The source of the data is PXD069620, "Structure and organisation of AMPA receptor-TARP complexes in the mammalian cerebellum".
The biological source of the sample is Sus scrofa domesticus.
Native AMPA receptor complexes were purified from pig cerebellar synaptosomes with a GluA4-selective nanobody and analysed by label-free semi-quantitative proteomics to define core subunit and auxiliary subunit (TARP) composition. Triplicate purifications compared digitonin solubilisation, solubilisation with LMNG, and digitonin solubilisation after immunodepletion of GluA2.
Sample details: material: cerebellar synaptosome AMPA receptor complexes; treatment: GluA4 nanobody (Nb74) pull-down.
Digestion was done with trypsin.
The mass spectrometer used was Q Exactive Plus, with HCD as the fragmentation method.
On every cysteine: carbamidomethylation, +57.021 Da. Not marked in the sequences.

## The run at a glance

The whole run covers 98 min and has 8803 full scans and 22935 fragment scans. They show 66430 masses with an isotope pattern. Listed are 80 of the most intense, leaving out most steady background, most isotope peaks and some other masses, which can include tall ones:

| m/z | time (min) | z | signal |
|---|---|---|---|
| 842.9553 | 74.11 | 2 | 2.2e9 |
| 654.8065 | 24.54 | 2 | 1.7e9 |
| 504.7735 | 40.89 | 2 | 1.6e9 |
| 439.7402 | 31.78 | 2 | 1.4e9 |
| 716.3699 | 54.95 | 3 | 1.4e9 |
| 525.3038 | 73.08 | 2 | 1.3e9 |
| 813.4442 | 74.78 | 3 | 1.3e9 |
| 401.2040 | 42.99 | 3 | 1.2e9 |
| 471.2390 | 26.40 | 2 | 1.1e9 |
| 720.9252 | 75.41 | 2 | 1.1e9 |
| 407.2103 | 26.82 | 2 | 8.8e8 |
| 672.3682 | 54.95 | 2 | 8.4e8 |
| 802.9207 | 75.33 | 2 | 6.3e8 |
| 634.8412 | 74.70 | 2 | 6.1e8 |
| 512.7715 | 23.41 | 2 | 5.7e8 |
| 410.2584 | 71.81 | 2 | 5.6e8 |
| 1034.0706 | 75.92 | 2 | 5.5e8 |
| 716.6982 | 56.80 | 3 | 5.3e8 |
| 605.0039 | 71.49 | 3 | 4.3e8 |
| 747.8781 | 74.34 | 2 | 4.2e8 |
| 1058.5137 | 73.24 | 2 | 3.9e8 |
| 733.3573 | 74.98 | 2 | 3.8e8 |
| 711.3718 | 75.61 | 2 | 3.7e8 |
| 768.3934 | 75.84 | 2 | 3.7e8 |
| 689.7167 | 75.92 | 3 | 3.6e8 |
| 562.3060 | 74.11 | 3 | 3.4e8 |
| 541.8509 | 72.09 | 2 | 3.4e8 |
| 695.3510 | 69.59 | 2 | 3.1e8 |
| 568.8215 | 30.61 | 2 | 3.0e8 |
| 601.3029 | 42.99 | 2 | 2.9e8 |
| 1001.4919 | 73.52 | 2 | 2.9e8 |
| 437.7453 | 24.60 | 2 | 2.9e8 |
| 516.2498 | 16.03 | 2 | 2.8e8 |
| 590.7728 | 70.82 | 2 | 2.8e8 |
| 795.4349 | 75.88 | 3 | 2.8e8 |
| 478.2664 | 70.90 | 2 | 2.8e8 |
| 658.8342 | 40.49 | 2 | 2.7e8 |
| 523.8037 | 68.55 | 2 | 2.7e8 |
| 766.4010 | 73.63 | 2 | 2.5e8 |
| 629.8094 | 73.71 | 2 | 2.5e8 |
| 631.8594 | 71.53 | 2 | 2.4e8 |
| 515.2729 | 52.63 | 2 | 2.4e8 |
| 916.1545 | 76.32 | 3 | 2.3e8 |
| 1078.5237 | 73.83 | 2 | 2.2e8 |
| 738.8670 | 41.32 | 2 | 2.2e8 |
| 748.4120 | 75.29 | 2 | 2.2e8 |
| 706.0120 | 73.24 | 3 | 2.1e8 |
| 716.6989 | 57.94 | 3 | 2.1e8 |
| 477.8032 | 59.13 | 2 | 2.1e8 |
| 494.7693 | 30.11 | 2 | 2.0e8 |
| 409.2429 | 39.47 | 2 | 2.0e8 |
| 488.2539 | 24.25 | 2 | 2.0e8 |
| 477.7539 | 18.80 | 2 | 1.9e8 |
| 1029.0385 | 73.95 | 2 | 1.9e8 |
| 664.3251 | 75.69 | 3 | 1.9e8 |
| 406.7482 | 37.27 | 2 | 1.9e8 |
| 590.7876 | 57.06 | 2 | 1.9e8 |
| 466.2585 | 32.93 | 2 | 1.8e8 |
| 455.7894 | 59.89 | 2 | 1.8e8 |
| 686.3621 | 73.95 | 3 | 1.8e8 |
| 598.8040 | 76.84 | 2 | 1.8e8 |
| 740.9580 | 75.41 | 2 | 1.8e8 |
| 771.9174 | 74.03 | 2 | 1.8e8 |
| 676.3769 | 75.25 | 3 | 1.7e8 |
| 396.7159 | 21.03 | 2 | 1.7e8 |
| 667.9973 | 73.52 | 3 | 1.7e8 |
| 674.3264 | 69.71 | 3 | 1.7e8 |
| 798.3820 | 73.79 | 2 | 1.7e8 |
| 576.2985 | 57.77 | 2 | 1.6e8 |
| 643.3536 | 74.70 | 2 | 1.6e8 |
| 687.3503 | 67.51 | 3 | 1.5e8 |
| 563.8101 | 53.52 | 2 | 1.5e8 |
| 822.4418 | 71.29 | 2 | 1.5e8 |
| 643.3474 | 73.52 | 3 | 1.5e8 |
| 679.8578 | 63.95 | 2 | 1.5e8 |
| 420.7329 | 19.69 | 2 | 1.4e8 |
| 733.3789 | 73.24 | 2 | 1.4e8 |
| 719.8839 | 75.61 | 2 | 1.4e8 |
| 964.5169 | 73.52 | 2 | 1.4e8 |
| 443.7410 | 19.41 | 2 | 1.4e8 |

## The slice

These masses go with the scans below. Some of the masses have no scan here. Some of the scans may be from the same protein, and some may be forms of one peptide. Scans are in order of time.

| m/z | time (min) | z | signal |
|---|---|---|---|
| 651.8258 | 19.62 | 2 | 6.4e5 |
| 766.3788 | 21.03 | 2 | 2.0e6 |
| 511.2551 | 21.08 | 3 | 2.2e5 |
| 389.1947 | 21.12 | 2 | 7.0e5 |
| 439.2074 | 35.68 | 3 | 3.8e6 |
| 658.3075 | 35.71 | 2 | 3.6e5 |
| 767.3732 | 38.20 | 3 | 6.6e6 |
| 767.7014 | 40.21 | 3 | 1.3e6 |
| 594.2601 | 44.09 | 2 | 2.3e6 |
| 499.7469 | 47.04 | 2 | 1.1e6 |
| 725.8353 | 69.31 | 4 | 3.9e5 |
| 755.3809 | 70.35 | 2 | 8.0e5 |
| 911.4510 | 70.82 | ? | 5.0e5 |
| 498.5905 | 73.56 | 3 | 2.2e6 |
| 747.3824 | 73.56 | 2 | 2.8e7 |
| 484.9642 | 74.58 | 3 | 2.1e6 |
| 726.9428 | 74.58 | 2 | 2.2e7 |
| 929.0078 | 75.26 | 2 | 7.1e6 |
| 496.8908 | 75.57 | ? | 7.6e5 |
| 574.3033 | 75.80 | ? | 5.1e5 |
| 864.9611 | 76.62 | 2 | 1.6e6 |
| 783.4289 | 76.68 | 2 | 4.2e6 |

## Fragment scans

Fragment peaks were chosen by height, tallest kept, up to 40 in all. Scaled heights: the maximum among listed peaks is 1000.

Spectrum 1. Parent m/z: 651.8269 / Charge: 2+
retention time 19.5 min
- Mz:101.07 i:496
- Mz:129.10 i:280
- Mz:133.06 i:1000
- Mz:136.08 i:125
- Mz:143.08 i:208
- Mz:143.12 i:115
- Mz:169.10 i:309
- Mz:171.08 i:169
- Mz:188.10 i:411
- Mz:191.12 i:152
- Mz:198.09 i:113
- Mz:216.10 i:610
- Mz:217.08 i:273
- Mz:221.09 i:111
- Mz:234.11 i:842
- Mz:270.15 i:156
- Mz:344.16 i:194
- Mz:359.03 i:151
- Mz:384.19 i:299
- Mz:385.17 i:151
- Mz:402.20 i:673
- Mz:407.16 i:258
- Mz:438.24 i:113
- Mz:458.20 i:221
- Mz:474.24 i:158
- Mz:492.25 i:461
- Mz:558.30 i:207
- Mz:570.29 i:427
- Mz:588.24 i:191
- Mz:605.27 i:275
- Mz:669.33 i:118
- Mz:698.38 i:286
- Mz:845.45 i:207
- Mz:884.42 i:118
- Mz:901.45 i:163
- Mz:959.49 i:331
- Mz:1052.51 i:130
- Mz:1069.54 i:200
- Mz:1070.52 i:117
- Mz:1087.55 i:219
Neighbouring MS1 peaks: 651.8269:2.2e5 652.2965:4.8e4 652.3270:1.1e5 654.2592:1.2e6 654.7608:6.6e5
Best candidate: NTQNFKPAPATN
Match confidence: high
Fragment matches: 101.07 [imm Q], 133.06 [y1], 169.10 [internal PA], 188.10 [a2], 198.09 [b2-H2O], 216.10 [b2], 217.08 [y2-NH3], 234.11 [y2], 270.15 [internal PAT], 344.16 [b3], 384.19 [y4-H2O], 385.17 [y4-NH3], 402.20 [y4], 438.24 [internal PAPAT], 458.20 [b4], 570.29 [y6], 588.24 [b5-NH3], 605.27 [b5], 698.38 [y7], 845.45 [y8], 884.42 [b8-NH3], 901.45 [b8], 959.49 [y9], 1052.51 [b10-NH3], 1069.54 [b10], 1070.52 [y10-NH3], 1087.55 [y10]

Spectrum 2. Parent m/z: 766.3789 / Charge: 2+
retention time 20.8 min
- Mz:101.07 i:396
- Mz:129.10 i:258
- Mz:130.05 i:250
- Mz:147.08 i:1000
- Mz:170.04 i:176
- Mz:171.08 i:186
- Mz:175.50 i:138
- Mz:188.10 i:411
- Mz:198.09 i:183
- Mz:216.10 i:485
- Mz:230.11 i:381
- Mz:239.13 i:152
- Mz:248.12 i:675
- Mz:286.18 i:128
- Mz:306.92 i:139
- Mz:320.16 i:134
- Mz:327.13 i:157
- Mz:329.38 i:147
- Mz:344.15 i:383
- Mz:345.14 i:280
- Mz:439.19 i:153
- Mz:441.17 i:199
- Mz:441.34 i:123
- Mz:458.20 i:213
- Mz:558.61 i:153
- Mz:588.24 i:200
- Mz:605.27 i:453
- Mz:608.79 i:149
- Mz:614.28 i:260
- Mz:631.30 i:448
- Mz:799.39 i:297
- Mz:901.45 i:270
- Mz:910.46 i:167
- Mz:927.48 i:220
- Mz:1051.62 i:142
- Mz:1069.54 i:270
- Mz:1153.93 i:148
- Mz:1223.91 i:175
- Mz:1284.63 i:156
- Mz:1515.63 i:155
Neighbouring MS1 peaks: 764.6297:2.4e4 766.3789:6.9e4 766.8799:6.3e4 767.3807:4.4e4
Relative to scan 1, the neutral mass is about 229.10 Da heavier. Shared peaks include scan 1's b2, b3, b4, b5, b8 and b10. Shifted by that mass: scan 1's y4 to 631.30 (y6 here), y6 to 799.39 (y8 here), y7 to 927.48 (y9 here).
Best candidate: NTQNFKPAPATNTQ
Match confidence: high
Fragment matches: 101.07 [imm Q], 130.05 [y1-NH3], 147.08 [y1], 188.10 [a2], 198.09 [b2-H2O], 216.10 [b2], 230.11 [y2-H2O], 248.12 [y2], 327.13 [b3-NH3], 344.15 [b3], 345.14 [y3-NH3], 441.17 [b4-NH3], 458.20 [b4], 588.24 [b5-NH3], 605.27 [b5], 614.28 [y6-NH3], 631.30 [y6], 799.39 [y8], 901.45 [b8], 910.46 [y9-NH3], 927.48 [y9], 1069.54 [b10], 1284.63 [b12]

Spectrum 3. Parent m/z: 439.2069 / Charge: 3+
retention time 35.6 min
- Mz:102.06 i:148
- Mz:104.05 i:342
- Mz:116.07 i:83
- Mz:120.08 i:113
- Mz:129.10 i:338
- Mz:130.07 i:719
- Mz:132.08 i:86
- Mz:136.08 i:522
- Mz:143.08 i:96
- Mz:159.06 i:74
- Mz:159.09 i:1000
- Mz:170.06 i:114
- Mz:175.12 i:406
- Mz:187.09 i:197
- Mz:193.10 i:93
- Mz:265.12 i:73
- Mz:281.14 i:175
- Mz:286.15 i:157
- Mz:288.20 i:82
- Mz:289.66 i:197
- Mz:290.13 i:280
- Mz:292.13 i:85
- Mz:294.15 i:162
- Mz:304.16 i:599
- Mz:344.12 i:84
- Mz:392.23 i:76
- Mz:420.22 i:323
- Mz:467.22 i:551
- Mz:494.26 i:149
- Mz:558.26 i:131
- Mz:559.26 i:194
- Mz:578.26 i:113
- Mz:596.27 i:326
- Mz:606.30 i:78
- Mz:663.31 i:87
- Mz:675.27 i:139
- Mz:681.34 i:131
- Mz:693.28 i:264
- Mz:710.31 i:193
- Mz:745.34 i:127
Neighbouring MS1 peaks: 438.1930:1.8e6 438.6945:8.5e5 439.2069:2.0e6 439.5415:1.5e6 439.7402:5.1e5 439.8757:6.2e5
Best candidate: KAGYWNEYER
Match confidence: high
Fragment matches: 102.06 [imm E], 120.08 [b3-H2O²⁺], 136.08 [imm Y], 159.09 [imm W], 175.12 [y1], 286.15 [y2-H2O], 292.13 [internal AGY], 304.16 [y2], 392.23 [a4], 420.22 [b4], 467.22 [y3], 578.26 [y4-H2O], 596.27 [y4], 606.30 [b5], 693.28 [y5-NH3], 710.31 [y5]

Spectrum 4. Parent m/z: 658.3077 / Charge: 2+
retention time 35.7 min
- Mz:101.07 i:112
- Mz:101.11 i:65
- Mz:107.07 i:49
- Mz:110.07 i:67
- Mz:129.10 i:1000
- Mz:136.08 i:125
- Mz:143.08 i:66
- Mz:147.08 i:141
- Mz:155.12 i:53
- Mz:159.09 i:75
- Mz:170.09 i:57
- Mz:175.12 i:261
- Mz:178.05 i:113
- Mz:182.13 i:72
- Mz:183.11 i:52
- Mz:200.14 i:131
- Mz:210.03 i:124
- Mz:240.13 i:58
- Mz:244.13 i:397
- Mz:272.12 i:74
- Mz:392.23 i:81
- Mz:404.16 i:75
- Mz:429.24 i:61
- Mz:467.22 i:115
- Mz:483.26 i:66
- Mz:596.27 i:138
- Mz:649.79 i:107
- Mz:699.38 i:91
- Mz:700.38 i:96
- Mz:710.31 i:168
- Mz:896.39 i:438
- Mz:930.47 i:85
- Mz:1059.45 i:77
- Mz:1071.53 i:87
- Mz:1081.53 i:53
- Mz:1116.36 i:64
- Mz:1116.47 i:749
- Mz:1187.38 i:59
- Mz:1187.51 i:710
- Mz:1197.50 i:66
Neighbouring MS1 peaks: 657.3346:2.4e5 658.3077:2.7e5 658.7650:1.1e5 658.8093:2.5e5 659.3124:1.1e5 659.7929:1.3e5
The same neutral mass as scan 3, in a different charge state and at about the same time. Shared peaks include scan 3's y1, y3, y4 and y5.
Best candidate: KAGYWNEYER
Match confidence: high
Fragment matches: 101.11 [a1], 136.08 [imm Y], 159.09 [imm W], 175.12 [y1], 182.13 [b2-H2O], 183.11 [b2-NH3], 200.14 [b2], 240.13 [b3-NH3], 467.22 [y3], 596.27 [y4], 649.79 [precursor-NH3²⁺], 710.31 [y5], 896.39 [y6], 1059.45 [y7], 1116.47 [y8], 1187.51 [y9]

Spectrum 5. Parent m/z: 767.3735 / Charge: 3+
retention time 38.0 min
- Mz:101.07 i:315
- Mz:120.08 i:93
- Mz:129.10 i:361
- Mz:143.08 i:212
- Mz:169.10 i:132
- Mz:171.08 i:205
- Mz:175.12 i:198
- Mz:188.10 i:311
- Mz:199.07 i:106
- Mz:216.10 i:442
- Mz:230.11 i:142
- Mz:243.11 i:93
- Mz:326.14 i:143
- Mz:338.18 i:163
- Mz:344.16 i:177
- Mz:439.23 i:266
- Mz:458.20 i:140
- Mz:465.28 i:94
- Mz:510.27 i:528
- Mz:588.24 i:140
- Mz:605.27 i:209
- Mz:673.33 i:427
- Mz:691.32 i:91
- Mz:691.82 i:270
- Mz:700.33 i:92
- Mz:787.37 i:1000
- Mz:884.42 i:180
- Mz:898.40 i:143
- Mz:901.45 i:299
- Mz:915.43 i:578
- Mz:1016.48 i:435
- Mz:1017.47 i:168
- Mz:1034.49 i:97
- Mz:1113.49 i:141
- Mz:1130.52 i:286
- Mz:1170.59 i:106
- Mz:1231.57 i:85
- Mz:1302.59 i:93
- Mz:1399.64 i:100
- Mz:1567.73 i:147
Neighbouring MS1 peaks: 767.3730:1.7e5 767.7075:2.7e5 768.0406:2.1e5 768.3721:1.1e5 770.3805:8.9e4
Compared with scan 2, this peptide measures about 768.36 Da heavier. Shared peaks include that scan's b2, b3, b4, b5 and b8. Shifted by that mass: scan 2's y1 to 915.43 (y7 here), y2 to 1016.48 (y8 here).
Best candidate: NTQNFKPAPATNTQNYATYR
Match confidence: high
Fragment matches: 101.07 [imm Q], 120.08 [imm F], 169.10 [internal PA], 175.12 [y1], 188.10 [a2], 199.07 [b2-NH3], 216.10 [b2], 230.11 [internal TQ], 243.11 [internal QN], 326.14 [b3-H2O], 338.18 [y2], 344.16 [b3], 439.23 [y3], 458.20 [b4], 510.27 [y4], 588.24 [b5-NH3], 605.27 [b5], 673.33 [y5], 691.32 [y12-H2O²⁺], 691.82 [y12-NH3²⁺], 700.33 [y12²⁺], 787.37 [y6], 884.42 [b8-NH3], 898.40 [y7-NH3], 901.45 [b8], 915.43 [y7], 1016.48 [y8], 1034.49 [y18-NH3²⁺], 1113.49 [y9-NH3], 1130.52 [y9], 1170.59 [b11], 1231.57 [y10], 1302.59 [y11]

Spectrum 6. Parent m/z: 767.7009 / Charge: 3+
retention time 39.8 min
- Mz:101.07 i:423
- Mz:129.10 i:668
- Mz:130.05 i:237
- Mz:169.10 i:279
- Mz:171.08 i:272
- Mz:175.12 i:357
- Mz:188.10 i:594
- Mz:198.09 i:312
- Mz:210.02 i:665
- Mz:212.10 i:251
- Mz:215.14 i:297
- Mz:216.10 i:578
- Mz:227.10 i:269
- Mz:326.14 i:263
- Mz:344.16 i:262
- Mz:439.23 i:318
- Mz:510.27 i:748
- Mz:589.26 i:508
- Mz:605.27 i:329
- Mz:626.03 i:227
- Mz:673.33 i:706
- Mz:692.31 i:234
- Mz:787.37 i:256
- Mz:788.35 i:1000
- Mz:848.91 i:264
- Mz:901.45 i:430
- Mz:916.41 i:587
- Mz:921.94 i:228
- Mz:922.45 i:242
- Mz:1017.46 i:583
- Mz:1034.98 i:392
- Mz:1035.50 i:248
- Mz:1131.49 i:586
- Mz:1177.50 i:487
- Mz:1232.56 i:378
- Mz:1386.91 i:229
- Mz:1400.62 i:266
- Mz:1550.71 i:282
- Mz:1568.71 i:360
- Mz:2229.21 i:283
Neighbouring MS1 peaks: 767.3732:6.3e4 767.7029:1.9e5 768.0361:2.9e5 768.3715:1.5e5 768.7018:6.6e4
Against scan 5, the neutral mass is about 0.98 Da heavier. Shared peaks include scan 5's b2, b3, b5, b8, y1, y3, y4 and y5. Shifted by that mass: scan 5's y6 to 788.35, y7 to 916.41, y8 to 1017.46, y9 to 1131.49, y10 to 1232.56.
Best candidate: NTQNFKPAPATNTQN[+0.9840]YATYR
Match confidence: fairly high
Next best: NTQNFKPAPATNTQ[+0.9840]NYATYR, very low
Fragment matches, taking the likeliest candidate: 101.07 [imm Q], 169.10 [internal PA], 175.12 [y1], 188.10 [a2], 198.09 [b2-H2O], 216.10 [b2], 326.14 [b3-H2O], 344.16 [b3], 439.23 [y3], 510.27 [y4], 605.27 [b5], 673.33 [y5], 692.31 [y12-NH3²⁺], 788.35 [y6], 848.91 [y15²⁺], 901.45 [b8], 916.41 [y7], 922.45 [y16²⁺], 1017.46 [y8], 1034.98 [y18-NH3²⁺], 1131.49 [y9], 1232.56 [y10], 1400.62 [y12], 1550.71 [y14-H2O], 1568.71 [y14]

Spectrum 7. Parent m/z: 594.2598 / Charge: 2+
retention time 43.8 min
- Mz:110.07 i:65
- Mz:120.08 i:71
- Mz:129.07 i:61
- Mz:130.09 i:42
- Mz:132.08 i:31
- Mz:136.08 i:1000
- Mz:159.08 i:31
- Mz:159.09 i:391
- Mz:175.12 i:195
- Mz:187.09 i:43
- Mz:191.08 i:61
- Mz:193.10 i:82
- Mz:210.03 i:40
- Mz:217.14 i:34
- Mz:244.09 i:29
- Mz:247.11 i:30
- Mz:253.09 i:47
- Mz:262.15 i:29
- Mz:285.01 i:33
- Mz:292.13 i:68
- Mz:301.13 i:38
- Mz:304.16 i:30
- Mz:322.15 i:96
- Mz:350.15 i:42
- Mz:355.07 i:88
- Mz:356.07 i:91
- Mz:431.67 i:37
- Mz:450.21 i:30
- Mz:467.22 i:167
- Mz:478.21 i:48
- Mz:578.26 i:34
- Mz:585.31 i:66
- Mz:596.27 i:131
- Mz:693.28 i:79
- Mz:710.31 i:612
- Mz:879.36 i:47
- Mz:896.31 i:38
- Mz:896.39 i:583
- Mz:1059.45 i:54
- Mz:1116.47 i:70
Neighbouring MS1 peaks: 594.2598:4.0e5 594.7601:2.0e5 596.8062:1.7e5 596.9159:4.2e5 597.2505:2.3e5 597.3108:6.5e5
Against scan 3, the neutral mass is about 128.09 Da lighter. Shared peaks include that scan's y1, y2, y3, y4 and y5. Moved by the same mass: scan 3's b4 to 292.13 (b3 here), b5 to 478.21 (b4 here).
Best candidate: AGYWNEYER
Match confidence: high
Fragment matches: 129.07 [b2], 136.08 [imm Y], 159.09 [imm W], 175.12 [y1], 244.09 [internal NE], 292.13 [b3], 301.13 [internal WN], 304.16 [y2], 322.15 [internal YW-CO], 350.15 [internal YW], 450.21 [a4], 467.22 [y3], 478.21 [b4], 578.26 [y4-H2O], 596.27 [y4], 693.28 [y5-NH3], 710.31 [y5], 879.36 [y6-NH3], 896.39 [y6], 1059.45 [y7], 1116.47 [y8]

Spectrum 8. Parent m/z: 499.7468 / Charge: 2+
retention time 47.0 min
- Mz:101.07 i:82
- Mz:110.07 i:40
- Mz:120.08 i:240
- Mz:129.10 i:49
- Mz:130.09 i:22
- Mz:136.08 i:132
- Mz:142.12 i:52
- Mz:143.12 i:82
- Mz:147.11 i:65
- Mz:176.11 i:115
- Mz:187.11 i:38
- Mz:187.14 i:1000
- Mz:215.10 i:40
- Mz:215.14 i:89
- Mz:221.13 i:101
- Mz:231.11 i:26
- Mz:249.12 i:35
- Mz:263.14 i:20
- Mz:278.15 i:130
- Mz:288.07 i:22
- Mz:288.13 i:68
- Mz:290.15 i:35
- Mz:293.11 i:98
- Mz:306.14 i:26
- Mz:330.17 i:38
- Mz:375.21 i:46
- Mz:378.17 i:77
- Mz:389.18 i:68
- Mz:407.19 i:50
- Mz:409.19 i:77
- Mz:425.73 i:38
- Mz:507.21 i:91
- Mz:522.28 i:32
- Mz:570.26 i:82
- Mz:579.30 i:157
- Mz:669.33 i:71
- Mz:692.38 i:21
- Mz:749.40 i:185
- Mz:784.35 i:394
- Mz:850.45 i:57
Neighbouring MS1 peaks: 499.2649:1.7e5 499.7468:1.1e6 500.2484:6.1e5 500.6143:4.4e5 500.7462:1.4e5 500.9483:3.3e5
Best candidate: TIDVYEMK
Match confidence: high
Fragment matches: 129.10 [y1-H2O], 130.09 [y1-NH3], 136.08 [imm Y], 147.11 [y1], 187.11 [internal DV-CO], 187.14 [a2], 215.10 [internal DV], 215.14 [b2], 263.14 [internal VY], 278.15 [y2], 293.11 [internal YE], 330.17 [b3], 378.17 [internal DVY], 389.18 [y3-H2O], 407.19 [y3], 507.21 [internal DVYE], 570.26 [y4], 669.33 [y5], 784.35 [y6]

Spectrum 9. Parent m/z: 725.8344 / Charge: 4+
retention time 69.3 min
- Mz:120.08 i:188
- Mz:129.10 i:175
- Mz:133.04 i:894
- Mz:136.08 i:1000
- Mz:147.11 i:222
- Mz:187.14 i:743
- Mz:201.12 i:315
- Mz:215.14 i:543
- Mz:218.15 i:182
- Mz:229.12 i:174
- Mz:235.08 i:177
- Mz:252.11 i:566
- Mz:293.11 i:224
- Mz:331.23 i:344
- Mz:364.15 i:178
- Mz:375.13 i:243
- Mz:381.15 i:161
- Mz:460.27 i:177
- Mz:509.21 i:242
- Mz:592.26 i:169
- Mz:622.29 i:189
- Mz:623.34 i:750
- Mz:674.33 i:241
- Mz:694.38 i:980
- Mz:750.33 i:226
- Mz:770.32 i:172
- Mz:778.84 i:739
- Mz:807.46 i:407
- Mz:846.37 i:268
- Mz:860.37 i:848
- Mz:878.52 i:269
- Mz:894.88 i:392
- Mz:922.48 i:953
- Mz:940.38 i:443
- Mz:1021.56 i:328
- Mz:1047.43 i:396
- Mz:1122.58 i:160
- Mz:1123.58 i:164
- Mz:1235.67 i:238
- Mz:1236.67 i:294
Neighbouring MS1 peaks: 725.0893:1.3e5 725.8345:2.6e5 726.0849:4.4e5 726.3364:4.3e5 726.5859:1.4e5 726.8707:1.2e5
Best candidate: NHEQLEGNERYEGYCVDLAYEIAK
Match confidence: high
Fragment matches: 129.10 [y1-H2O], 133.04 [imm C(cam)], 136.08 [imm Y], 147.11 [y1], 201.12 [y2-NH3], 218.15 [y2], 229.12 [internal DL], 235.08 [b2-NH3], 252.11 [b2], 293.11 [internal YE], 331.23 [y3], 364.15 [internal AYE], 375.13 [internal CVD], 381.15 [b3], 460.27 [y4], 509.21 [b4], 622.29 [b5], 623.34 [y5], 694.38 [y6], 750.33 [b12²⁺], 770.32 [b13-NH3²⁺], 778.84 [b13²⁺], 807.46 [y7], 860.37 [b14²⁺], 922.48 [y8], 940.38 [b15²⁺], 1021.56 [y9], 1047.43 [b17²⁺]

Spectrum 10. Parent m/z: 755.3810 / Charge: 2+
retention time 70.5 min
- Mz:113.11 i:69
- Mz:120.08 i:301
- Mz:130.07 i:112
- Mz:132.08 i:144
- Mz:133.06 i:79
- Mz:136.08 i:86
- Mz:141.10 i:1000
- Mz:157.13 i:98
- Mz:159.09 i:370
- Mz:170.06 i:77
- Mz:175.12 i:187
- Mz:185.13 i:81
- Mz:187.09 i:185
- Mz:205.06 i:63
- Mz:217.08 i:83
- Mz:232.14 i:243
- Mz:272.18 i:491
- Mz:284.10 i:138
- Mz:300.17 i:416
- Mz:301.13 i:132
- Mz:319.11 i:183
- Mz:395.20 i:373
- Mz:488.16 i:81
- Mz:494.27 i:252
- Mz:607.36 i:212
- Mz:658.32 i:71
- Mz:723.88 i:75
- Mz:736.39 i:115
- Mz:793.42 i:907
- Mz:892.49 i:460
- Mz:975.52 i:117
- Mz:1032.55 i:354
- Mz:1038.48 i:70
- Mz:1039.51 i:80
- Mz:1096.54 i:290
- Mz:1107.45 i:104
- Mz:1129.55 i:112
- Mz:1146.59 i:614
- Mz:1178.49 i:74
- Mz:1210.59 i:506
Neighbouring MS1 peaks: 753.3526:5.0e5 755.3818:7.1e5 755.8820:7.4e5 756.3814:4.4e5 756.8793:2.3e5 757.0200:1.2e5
Best candidate: IWNGM[+15.9949]VGELVYGR
Match confidence: high
Fragment matches: 136.08 [imm Y], 159.09 [imm W], 175.12 [y1], 205.06 [internal GM[+15.9949]], 232.14 [y2], 272.18 [a2], 300.17 [b2], 301.13 [internal WN], 319.11 [internal NGM[+15.9949]], 395.20 [y3], 494.27 [y4], 607.36 [y5], 736.39 [y6], 793.42 [y7], 892.49 [y8], 975.52 [y9-CH4SO], 1032.55 [y10-CH4SO], 1039.51 [y9], 1096.54 [y10], 1146.59 [y11-CH4SO], 1210.59 [y11]

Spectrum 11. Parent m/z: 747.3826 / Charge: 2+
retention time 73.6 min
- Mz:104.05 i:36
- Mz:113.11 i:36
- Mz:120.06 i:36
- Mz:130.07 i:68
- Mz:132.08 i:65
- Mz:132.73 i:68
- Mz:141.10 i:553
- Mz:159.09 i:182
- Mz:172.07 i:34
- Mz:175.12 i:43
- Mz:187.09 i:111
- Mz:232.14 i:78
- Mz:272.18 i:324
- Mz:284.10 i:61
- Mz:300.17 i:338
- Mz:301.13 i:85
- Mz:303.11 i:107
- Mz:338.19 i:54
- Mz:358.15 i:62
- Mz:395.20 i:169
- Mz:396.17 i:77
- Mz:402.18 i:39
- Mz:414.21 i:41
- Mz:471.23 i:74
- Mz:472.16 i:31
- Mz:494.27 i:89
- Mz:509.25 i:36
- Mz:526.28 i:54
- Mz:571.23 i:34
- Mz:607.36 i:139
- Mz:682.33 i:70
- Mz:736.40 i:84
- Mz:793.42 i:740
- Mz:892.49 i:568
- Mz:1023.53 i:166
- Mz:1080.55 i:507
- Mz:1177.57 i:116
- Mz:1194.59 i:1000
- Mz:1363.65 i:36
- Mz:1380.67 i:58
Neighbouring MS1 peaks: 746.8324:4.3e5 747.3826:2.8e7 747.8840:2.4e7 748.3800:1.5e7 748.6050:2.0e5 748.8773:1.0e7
Relative to scan 10, the neutral mass is about 16.00 Da lighter. Shared peaks include scan 10's y1, y2, y3, y4, y5, y6, y7 and y8. Shifted by that mass: scan 10's y9 to 1023.53, y10 to 1080.55, y11 to 1194.59.
Best candidate: IWNGMVGELVYGR
Match confidence: high
Fragment matches: 104.05 [imm M], 159.09 [imm W], 172.07 [internal NG], 175.12 [y1], 232.14 [y2], 272.18 [a2], 300.17 [b2], 301.13 [internal WN], 303.11 [internal NGM], 358.15 [internal WNG], 395.20 [y3], 402.18 [internal NGMV], 414.21 [b3], 471.23 [b4], 494.27 [y4], 607.36 [y5], 682.33 [y12-NH3²⁺], 736.40 [y6], 793.42 [y7], 892.49 [y8], 1023.53 [y9], 1080.55 [y10], 1177.57 [y11-NH3], 1194.59 [y11], 1363.65 [y12-NH3], 1380.67 [y12]

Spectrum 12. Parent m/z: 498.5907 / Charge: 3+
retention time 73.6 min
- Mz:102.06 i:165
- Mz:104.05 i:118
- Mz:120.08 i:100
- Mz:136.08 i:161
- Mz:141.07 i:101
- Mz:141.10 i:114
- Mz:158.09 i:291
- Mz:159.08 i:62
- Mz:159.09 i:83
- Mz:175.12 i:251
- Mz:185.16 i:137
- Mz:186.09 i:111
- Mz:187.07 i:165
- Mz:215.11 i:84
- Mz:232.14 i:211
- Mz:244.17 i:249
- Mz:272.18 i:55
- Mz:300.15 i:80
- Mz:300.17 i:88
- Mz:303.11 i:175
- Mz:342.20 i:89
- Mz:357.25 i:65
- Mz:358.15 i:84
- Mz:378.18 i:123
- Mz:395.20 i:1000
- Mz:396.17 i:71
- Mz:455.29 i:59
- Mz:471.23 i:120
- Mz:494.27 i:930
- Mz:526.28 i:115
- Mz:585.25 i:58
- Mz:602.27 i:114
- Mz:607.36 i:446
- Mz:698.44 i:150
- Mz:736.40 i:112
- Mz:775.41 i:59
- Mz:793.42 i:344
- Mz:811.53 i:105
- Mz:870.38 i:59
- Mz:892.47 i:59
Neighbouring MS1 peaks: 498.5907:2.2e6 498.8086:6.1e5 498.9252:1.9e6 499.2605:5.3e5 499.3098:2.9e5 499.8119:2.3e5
The same neutral mass as scan 11, at another charge and at about the same time. Shared peaks include scan 11's b4, y1, y2, y3, y4, y5, y6 and y7.
Best candidate: IWNGMVGELVYGR
Match confidence: high
Fragment matches: 102.06 [imm E], 104.05 [imm M], 136.08 [imm Y], 158.09 [y1-NH3], 159.08 [internal GE-CO], 159.09 [imm W], 175.12 [y1], 187.07 [internal GE], 215.11 [y2-NH3], 232.14 [y2], 272.18 [a2], 300.15 [internal GEL], 300.17 [b2], 303.11 [internal NGM], 342.20 [internal ELV], 358.15 [internal WNG], 378.18 [y3-NH3], 395.20 [y3], 471.23 [b4], 494.27 [y4], 585.25 [b5-NH3], 602.27 [b5], 607.36 [y5], 736.40 [y6], 775.41 [y7-H2O], 793.42 [y7], 870.38 [b8-NH3]

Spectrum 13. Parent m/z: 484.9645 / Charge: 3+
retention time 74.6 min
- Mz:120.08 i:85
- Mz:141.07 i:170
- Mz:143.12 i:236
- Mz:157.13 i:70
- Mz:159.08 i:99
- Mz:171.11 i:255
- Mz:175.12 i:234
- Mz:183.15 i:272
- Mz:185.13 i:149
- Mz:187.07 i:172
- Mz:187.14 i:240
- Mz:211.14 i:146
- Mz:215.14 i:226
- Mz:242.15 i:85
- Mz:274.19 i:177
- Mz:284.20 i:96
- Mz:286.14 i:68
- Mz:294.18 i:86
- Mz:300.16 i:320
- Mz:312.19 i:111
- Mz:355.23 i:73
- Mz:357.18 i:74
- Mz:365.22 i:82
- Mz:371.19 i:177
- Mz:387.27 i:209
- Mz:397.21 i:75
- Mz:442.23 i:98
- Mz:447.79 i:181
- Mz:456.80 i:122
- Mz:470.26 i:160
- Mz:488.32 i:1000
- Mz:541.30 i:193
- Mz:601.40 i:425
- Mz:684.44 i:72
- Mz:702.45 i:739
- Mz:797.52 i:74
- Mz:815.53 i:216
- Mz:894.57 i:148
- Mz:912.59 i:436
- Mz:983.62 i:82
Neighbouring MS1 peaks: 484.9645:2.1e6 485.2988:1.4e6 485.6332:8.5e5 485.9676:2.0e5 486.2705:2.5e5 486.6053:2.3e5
Best candidate: ADIAVAPLTITLVR
Match confidence: high
Fragment matches: 143.12 [internal AV-CO], 157.13 [internal IA-CO], 159.08 [a2], 171.11 [internal AV], 175.12 [y1], 183.15 [internal PL-CO], 185.13 [internal IA], 187.07 [b2], 187.14 [internal LT-CO], 211.14 [internal PL], 215.14 [internal LT], 242.15 [internal AVA], 274.19 [y2], 284.20 [internal IAV], 294.18 [internal PLT-H2O], 300.16 [b3], 312.19 [internal PLT], 355.23 [internal IAVA], 371.19 [b4], 387.27 [y3], 447.79 [y8-H2O²⁺], 456.80 [y8²⁺], 470.26 [b5], 488.32 [y4], 541.30 [b6], 601.40 [y5], 684.44 [y6-H2O], 702.45 [y6], 797.52 [y7-H2O], 815.53 [y7], 894.57 [y8-H2O], 912.59 [y8], 983.62 [y9]

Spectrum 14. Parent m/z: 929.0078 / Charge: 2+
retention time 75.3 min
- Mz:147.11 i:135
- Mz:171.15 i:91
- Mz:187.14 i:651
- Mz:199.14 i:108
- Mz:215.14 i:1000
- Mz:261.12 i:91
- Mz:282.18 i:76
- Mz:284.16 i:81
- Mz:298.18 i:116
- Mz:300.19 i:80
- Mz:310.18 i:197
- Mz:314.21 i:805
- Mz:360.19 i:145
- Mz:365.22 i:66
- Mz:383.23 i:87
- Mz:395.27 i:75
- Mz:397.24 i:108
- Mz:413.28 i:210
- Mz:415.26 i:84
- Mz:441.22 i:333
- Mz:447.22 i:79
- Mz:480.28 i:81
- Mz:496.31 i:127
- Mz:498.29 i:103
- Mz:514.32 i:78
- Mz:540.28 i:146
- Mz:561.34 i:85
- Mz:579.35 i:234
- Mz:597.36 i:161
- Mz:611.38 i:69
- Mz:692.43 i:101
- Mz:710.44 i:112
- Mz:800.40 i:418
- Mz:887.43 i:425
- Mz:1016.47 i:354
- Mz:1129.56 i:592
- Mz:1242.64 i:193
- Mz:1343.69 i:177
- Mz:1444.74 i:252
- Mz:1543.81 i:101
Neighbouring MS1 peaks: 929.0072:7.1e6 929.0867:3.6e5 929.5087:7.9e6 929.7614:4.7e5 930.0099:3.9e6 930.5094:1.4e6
Best candidate: TIVVTTILESPYVMYK
Match confidence: high
Fragment matches: 147.11 [y1], 171.15 [internal VV-CO], 187.14 [a2], 199.14 [internal VV], 215.14 [b2], 261.12 [internal PY], 282.18 [internal VVT-H2O], 300.19 [internal VVT], 310.18 [y2], 314.21 [b3], 360.19 [internal PYV], 395.27 [b4-H2O], 413.28 [b4], 415.26 [internal VTTI], 441.22 [y3], 447.22 [internal SPYV], 496.31 [b5-H2O], 514.32 [b5], 540.28 [y4], 597.36 [b6-H2O], 710.44 [b7-H2O], 800.40 [y6], 887.43 [y7], 1016.47 [y8], 1129.56 [y9], 1242.64 [y10], 1343.69 [y11], 1444.74 [y12], 1543.81 [y13]

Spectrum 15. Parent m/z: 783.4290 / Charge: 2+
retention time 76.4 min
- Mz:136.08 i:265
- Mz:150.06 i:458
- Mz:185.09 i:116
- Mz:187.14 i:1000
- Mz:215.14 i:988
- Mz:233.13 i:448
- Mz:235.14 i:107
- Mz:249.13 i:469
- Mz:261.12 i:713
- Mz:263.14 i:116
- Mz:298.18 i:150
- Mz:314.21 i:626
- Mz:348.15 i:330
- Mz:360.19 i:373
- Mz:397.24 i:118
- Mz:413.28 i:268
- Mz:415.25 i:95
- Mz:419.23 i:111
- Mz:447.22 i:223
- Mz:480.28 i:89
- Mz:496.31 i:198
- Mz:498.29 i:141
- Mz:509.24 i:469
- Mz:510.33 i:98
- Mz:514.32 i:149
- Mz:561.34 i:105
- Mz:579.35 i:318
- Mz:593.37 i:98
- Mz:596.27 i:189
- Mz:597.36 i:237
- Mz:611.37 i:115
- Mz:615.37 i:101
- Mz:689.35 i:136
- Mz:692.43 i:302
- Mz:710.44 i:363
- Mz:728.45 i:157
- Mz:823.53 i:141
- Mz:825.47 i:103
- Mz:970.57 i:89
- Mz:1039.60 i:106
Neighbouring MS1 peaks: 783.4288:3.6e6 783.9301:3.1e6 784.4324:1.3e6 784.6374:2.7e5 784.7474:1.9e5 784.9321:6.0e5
Against scan 14, the neutral mass is about 291.16 Da lighter. Recurring here: scan 14's b2, b3, b4 and b5. Moved by the same mass: that scan's y3 to 150.06 (y1 here), y4 to 249.13 (y2 here), y6 to 509.24 (y4 here), y7 to 596.27 (y5 here).
Best candidate: TIVVTTILESPYVM
Match confidence: high
Fragment matches: 136.08 [imm Y], 150.06 [y1], 185.09 [internal SP], 187.14 [a2], 215.14 [b2], 233.13 [internal PY-CO], 235.14 [internal YV-CO], 249.13 [y2], 261.12 [internal PY], 263.14 [internal YV], 314.21 [b3], 348.15 [internal SPY], 360.19 [internal PYV], 413.28 [b4], 415.25 [internal VTTI], 447.22 [internal SPYV], 496.31 [b5-H2O], 509.24 [y4], 514.32 [b5], 596.27 [y5], 597.36 [b6-H2O], 615.37 [b6], 710.44 [b7-H2O], 728.45 [b7], 823.53 [b8-H2O], 970.57 [b9], 1039.60 [b10-H2O]

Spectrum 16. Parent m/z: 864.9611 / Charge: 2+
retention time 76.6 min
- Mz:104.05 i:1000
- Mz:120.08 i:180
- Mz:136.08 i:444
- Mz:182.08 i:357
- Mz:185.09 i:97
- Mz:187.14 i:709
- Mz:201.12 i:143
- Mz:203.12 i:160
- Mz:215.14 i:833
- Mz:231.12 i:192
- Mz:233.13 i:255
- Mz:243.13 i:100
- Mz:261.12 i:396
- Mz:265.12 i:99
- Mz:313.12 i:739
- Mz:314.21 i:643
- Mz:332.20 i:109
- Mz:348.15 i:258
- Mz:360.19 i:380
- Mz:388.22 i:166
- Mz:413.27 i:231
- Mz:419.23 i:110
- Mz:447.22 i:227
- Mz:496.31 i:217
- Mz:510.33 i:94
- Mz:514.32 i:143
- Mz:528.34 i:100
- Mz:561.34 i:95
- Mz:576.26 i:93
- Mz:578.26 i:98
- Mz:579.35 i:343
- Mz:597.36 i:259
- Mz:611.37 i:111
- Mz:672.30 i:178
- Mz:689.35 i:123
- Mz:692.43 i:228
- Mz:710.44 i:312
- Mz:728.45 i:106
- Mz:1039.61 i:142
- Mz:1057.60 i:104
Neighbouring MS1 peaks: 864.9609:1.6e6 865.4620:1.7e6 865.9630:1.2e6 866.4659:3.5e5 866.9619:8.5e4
Relative to scan 14, this peptide measures about 128.09 Da lighter. The peaks in common include scan 14's b2, b3, b4 and b5. Shifted by that mass: that scan's y2 to 182.08 (y1 here), y3 to 313.12 (y2 here), y6 to 672.30 (y5 here).
Best candidate: TIVVTTILESPYVMY
Match confidence: high
Fragment matches: 104.05 [imm M], 136.08 [imm Y], 182.08 [y1], 185.09 [internal SP], 187.14 [a2], 201.12 [internal VT], 203.12 [internal VM-CO], 215.14 [b2], 231.12 [internal VM], 233.13 [internal PY-CO], 243.13 [internal LE], 261.12 [internal PY], 313.12 [y2], 314.21 [b3], 348.15 [internal SPY], 360.19 [internal PYV], 413.27 [b4], 447.22 [internal SPYV], 496.31 [b5-H2O], 514.32 [b5], 597.36 [b6-H2O], 672.30 [y5], 710.44 [b7-H2O], 728.45 [b7], 1039.61 [b10-H2O], 1057.60 [b10]

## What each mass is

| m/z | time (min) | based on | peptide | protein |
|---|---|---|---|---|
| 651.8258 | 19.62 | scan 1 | NTQNFKPAPATN | GRIA3 |
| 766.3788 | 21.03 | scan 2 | NTQNFKPAPATNTQ | GRIA3 |
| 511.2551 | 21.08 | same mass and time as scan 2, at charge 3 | NTQNFKPAPATNTQ | GRIA3 |
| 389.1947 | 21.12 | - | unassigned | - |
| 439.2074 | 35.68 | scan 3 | KAGYWNEYER | GRIA3 |
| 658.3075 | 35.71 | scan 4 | KAGYWNEYER | GRIA3 |
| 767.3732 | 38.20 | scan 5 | NTQNFKPAPATNTQNYATYR | GRIA3 |
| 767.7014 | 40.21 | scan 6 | NTQNFKPAPATNTQN[+0.9840]YATYR (site uncertain) | GRIA3 |
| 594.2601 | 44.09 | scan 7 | AGYWNEYER | GRIA3 |
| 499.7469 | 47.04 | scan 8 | TIDVYEMK | GRIA3 |
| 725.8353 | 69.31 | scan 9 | NHEQLEGNERYEGYCVDLAYEIAK | GRIA3 |
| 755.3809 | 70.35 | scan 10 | IWNGM[+15.9949]VGELVYGR | GRIA3 |
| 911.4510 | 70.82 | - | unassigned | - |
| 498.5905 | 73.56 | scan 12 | IWNGMVGELVYGR | GRIA3 |
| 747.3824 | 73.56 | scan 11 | IWNGMVGELVYGR | GRIA3 |
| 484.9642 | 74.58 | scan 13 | ADIAVAPLTITLVR | GRIA3 |
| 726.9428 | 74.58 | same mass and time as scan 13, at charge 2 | ADIAVAPLTITLVR | GRIA3 |
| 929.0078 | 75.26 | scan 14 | TIVVTTILESPYVMYK | GRIA3 |
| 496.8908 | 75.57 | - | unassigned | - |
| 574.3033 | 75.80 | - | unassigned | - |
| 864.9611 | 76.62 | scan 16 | TIVVTTILESPYVMY | GRIA3 |
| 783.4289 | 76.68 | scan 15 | TIVVTTILESPYVM | GRIA3 |

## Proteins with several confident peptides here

- Scans 1, 2, 3, 4, 5, 6, 7, 8, 9, 10, 11, 12, 13, 14, 15 and 16: 12 peptides of Glutamate receptor (GRIA3, A0A4X1W0Q9). These scans cover residues 382-389, 395-404, 424-439, 441-464, 489-515 and 862-881 of its 894 residues.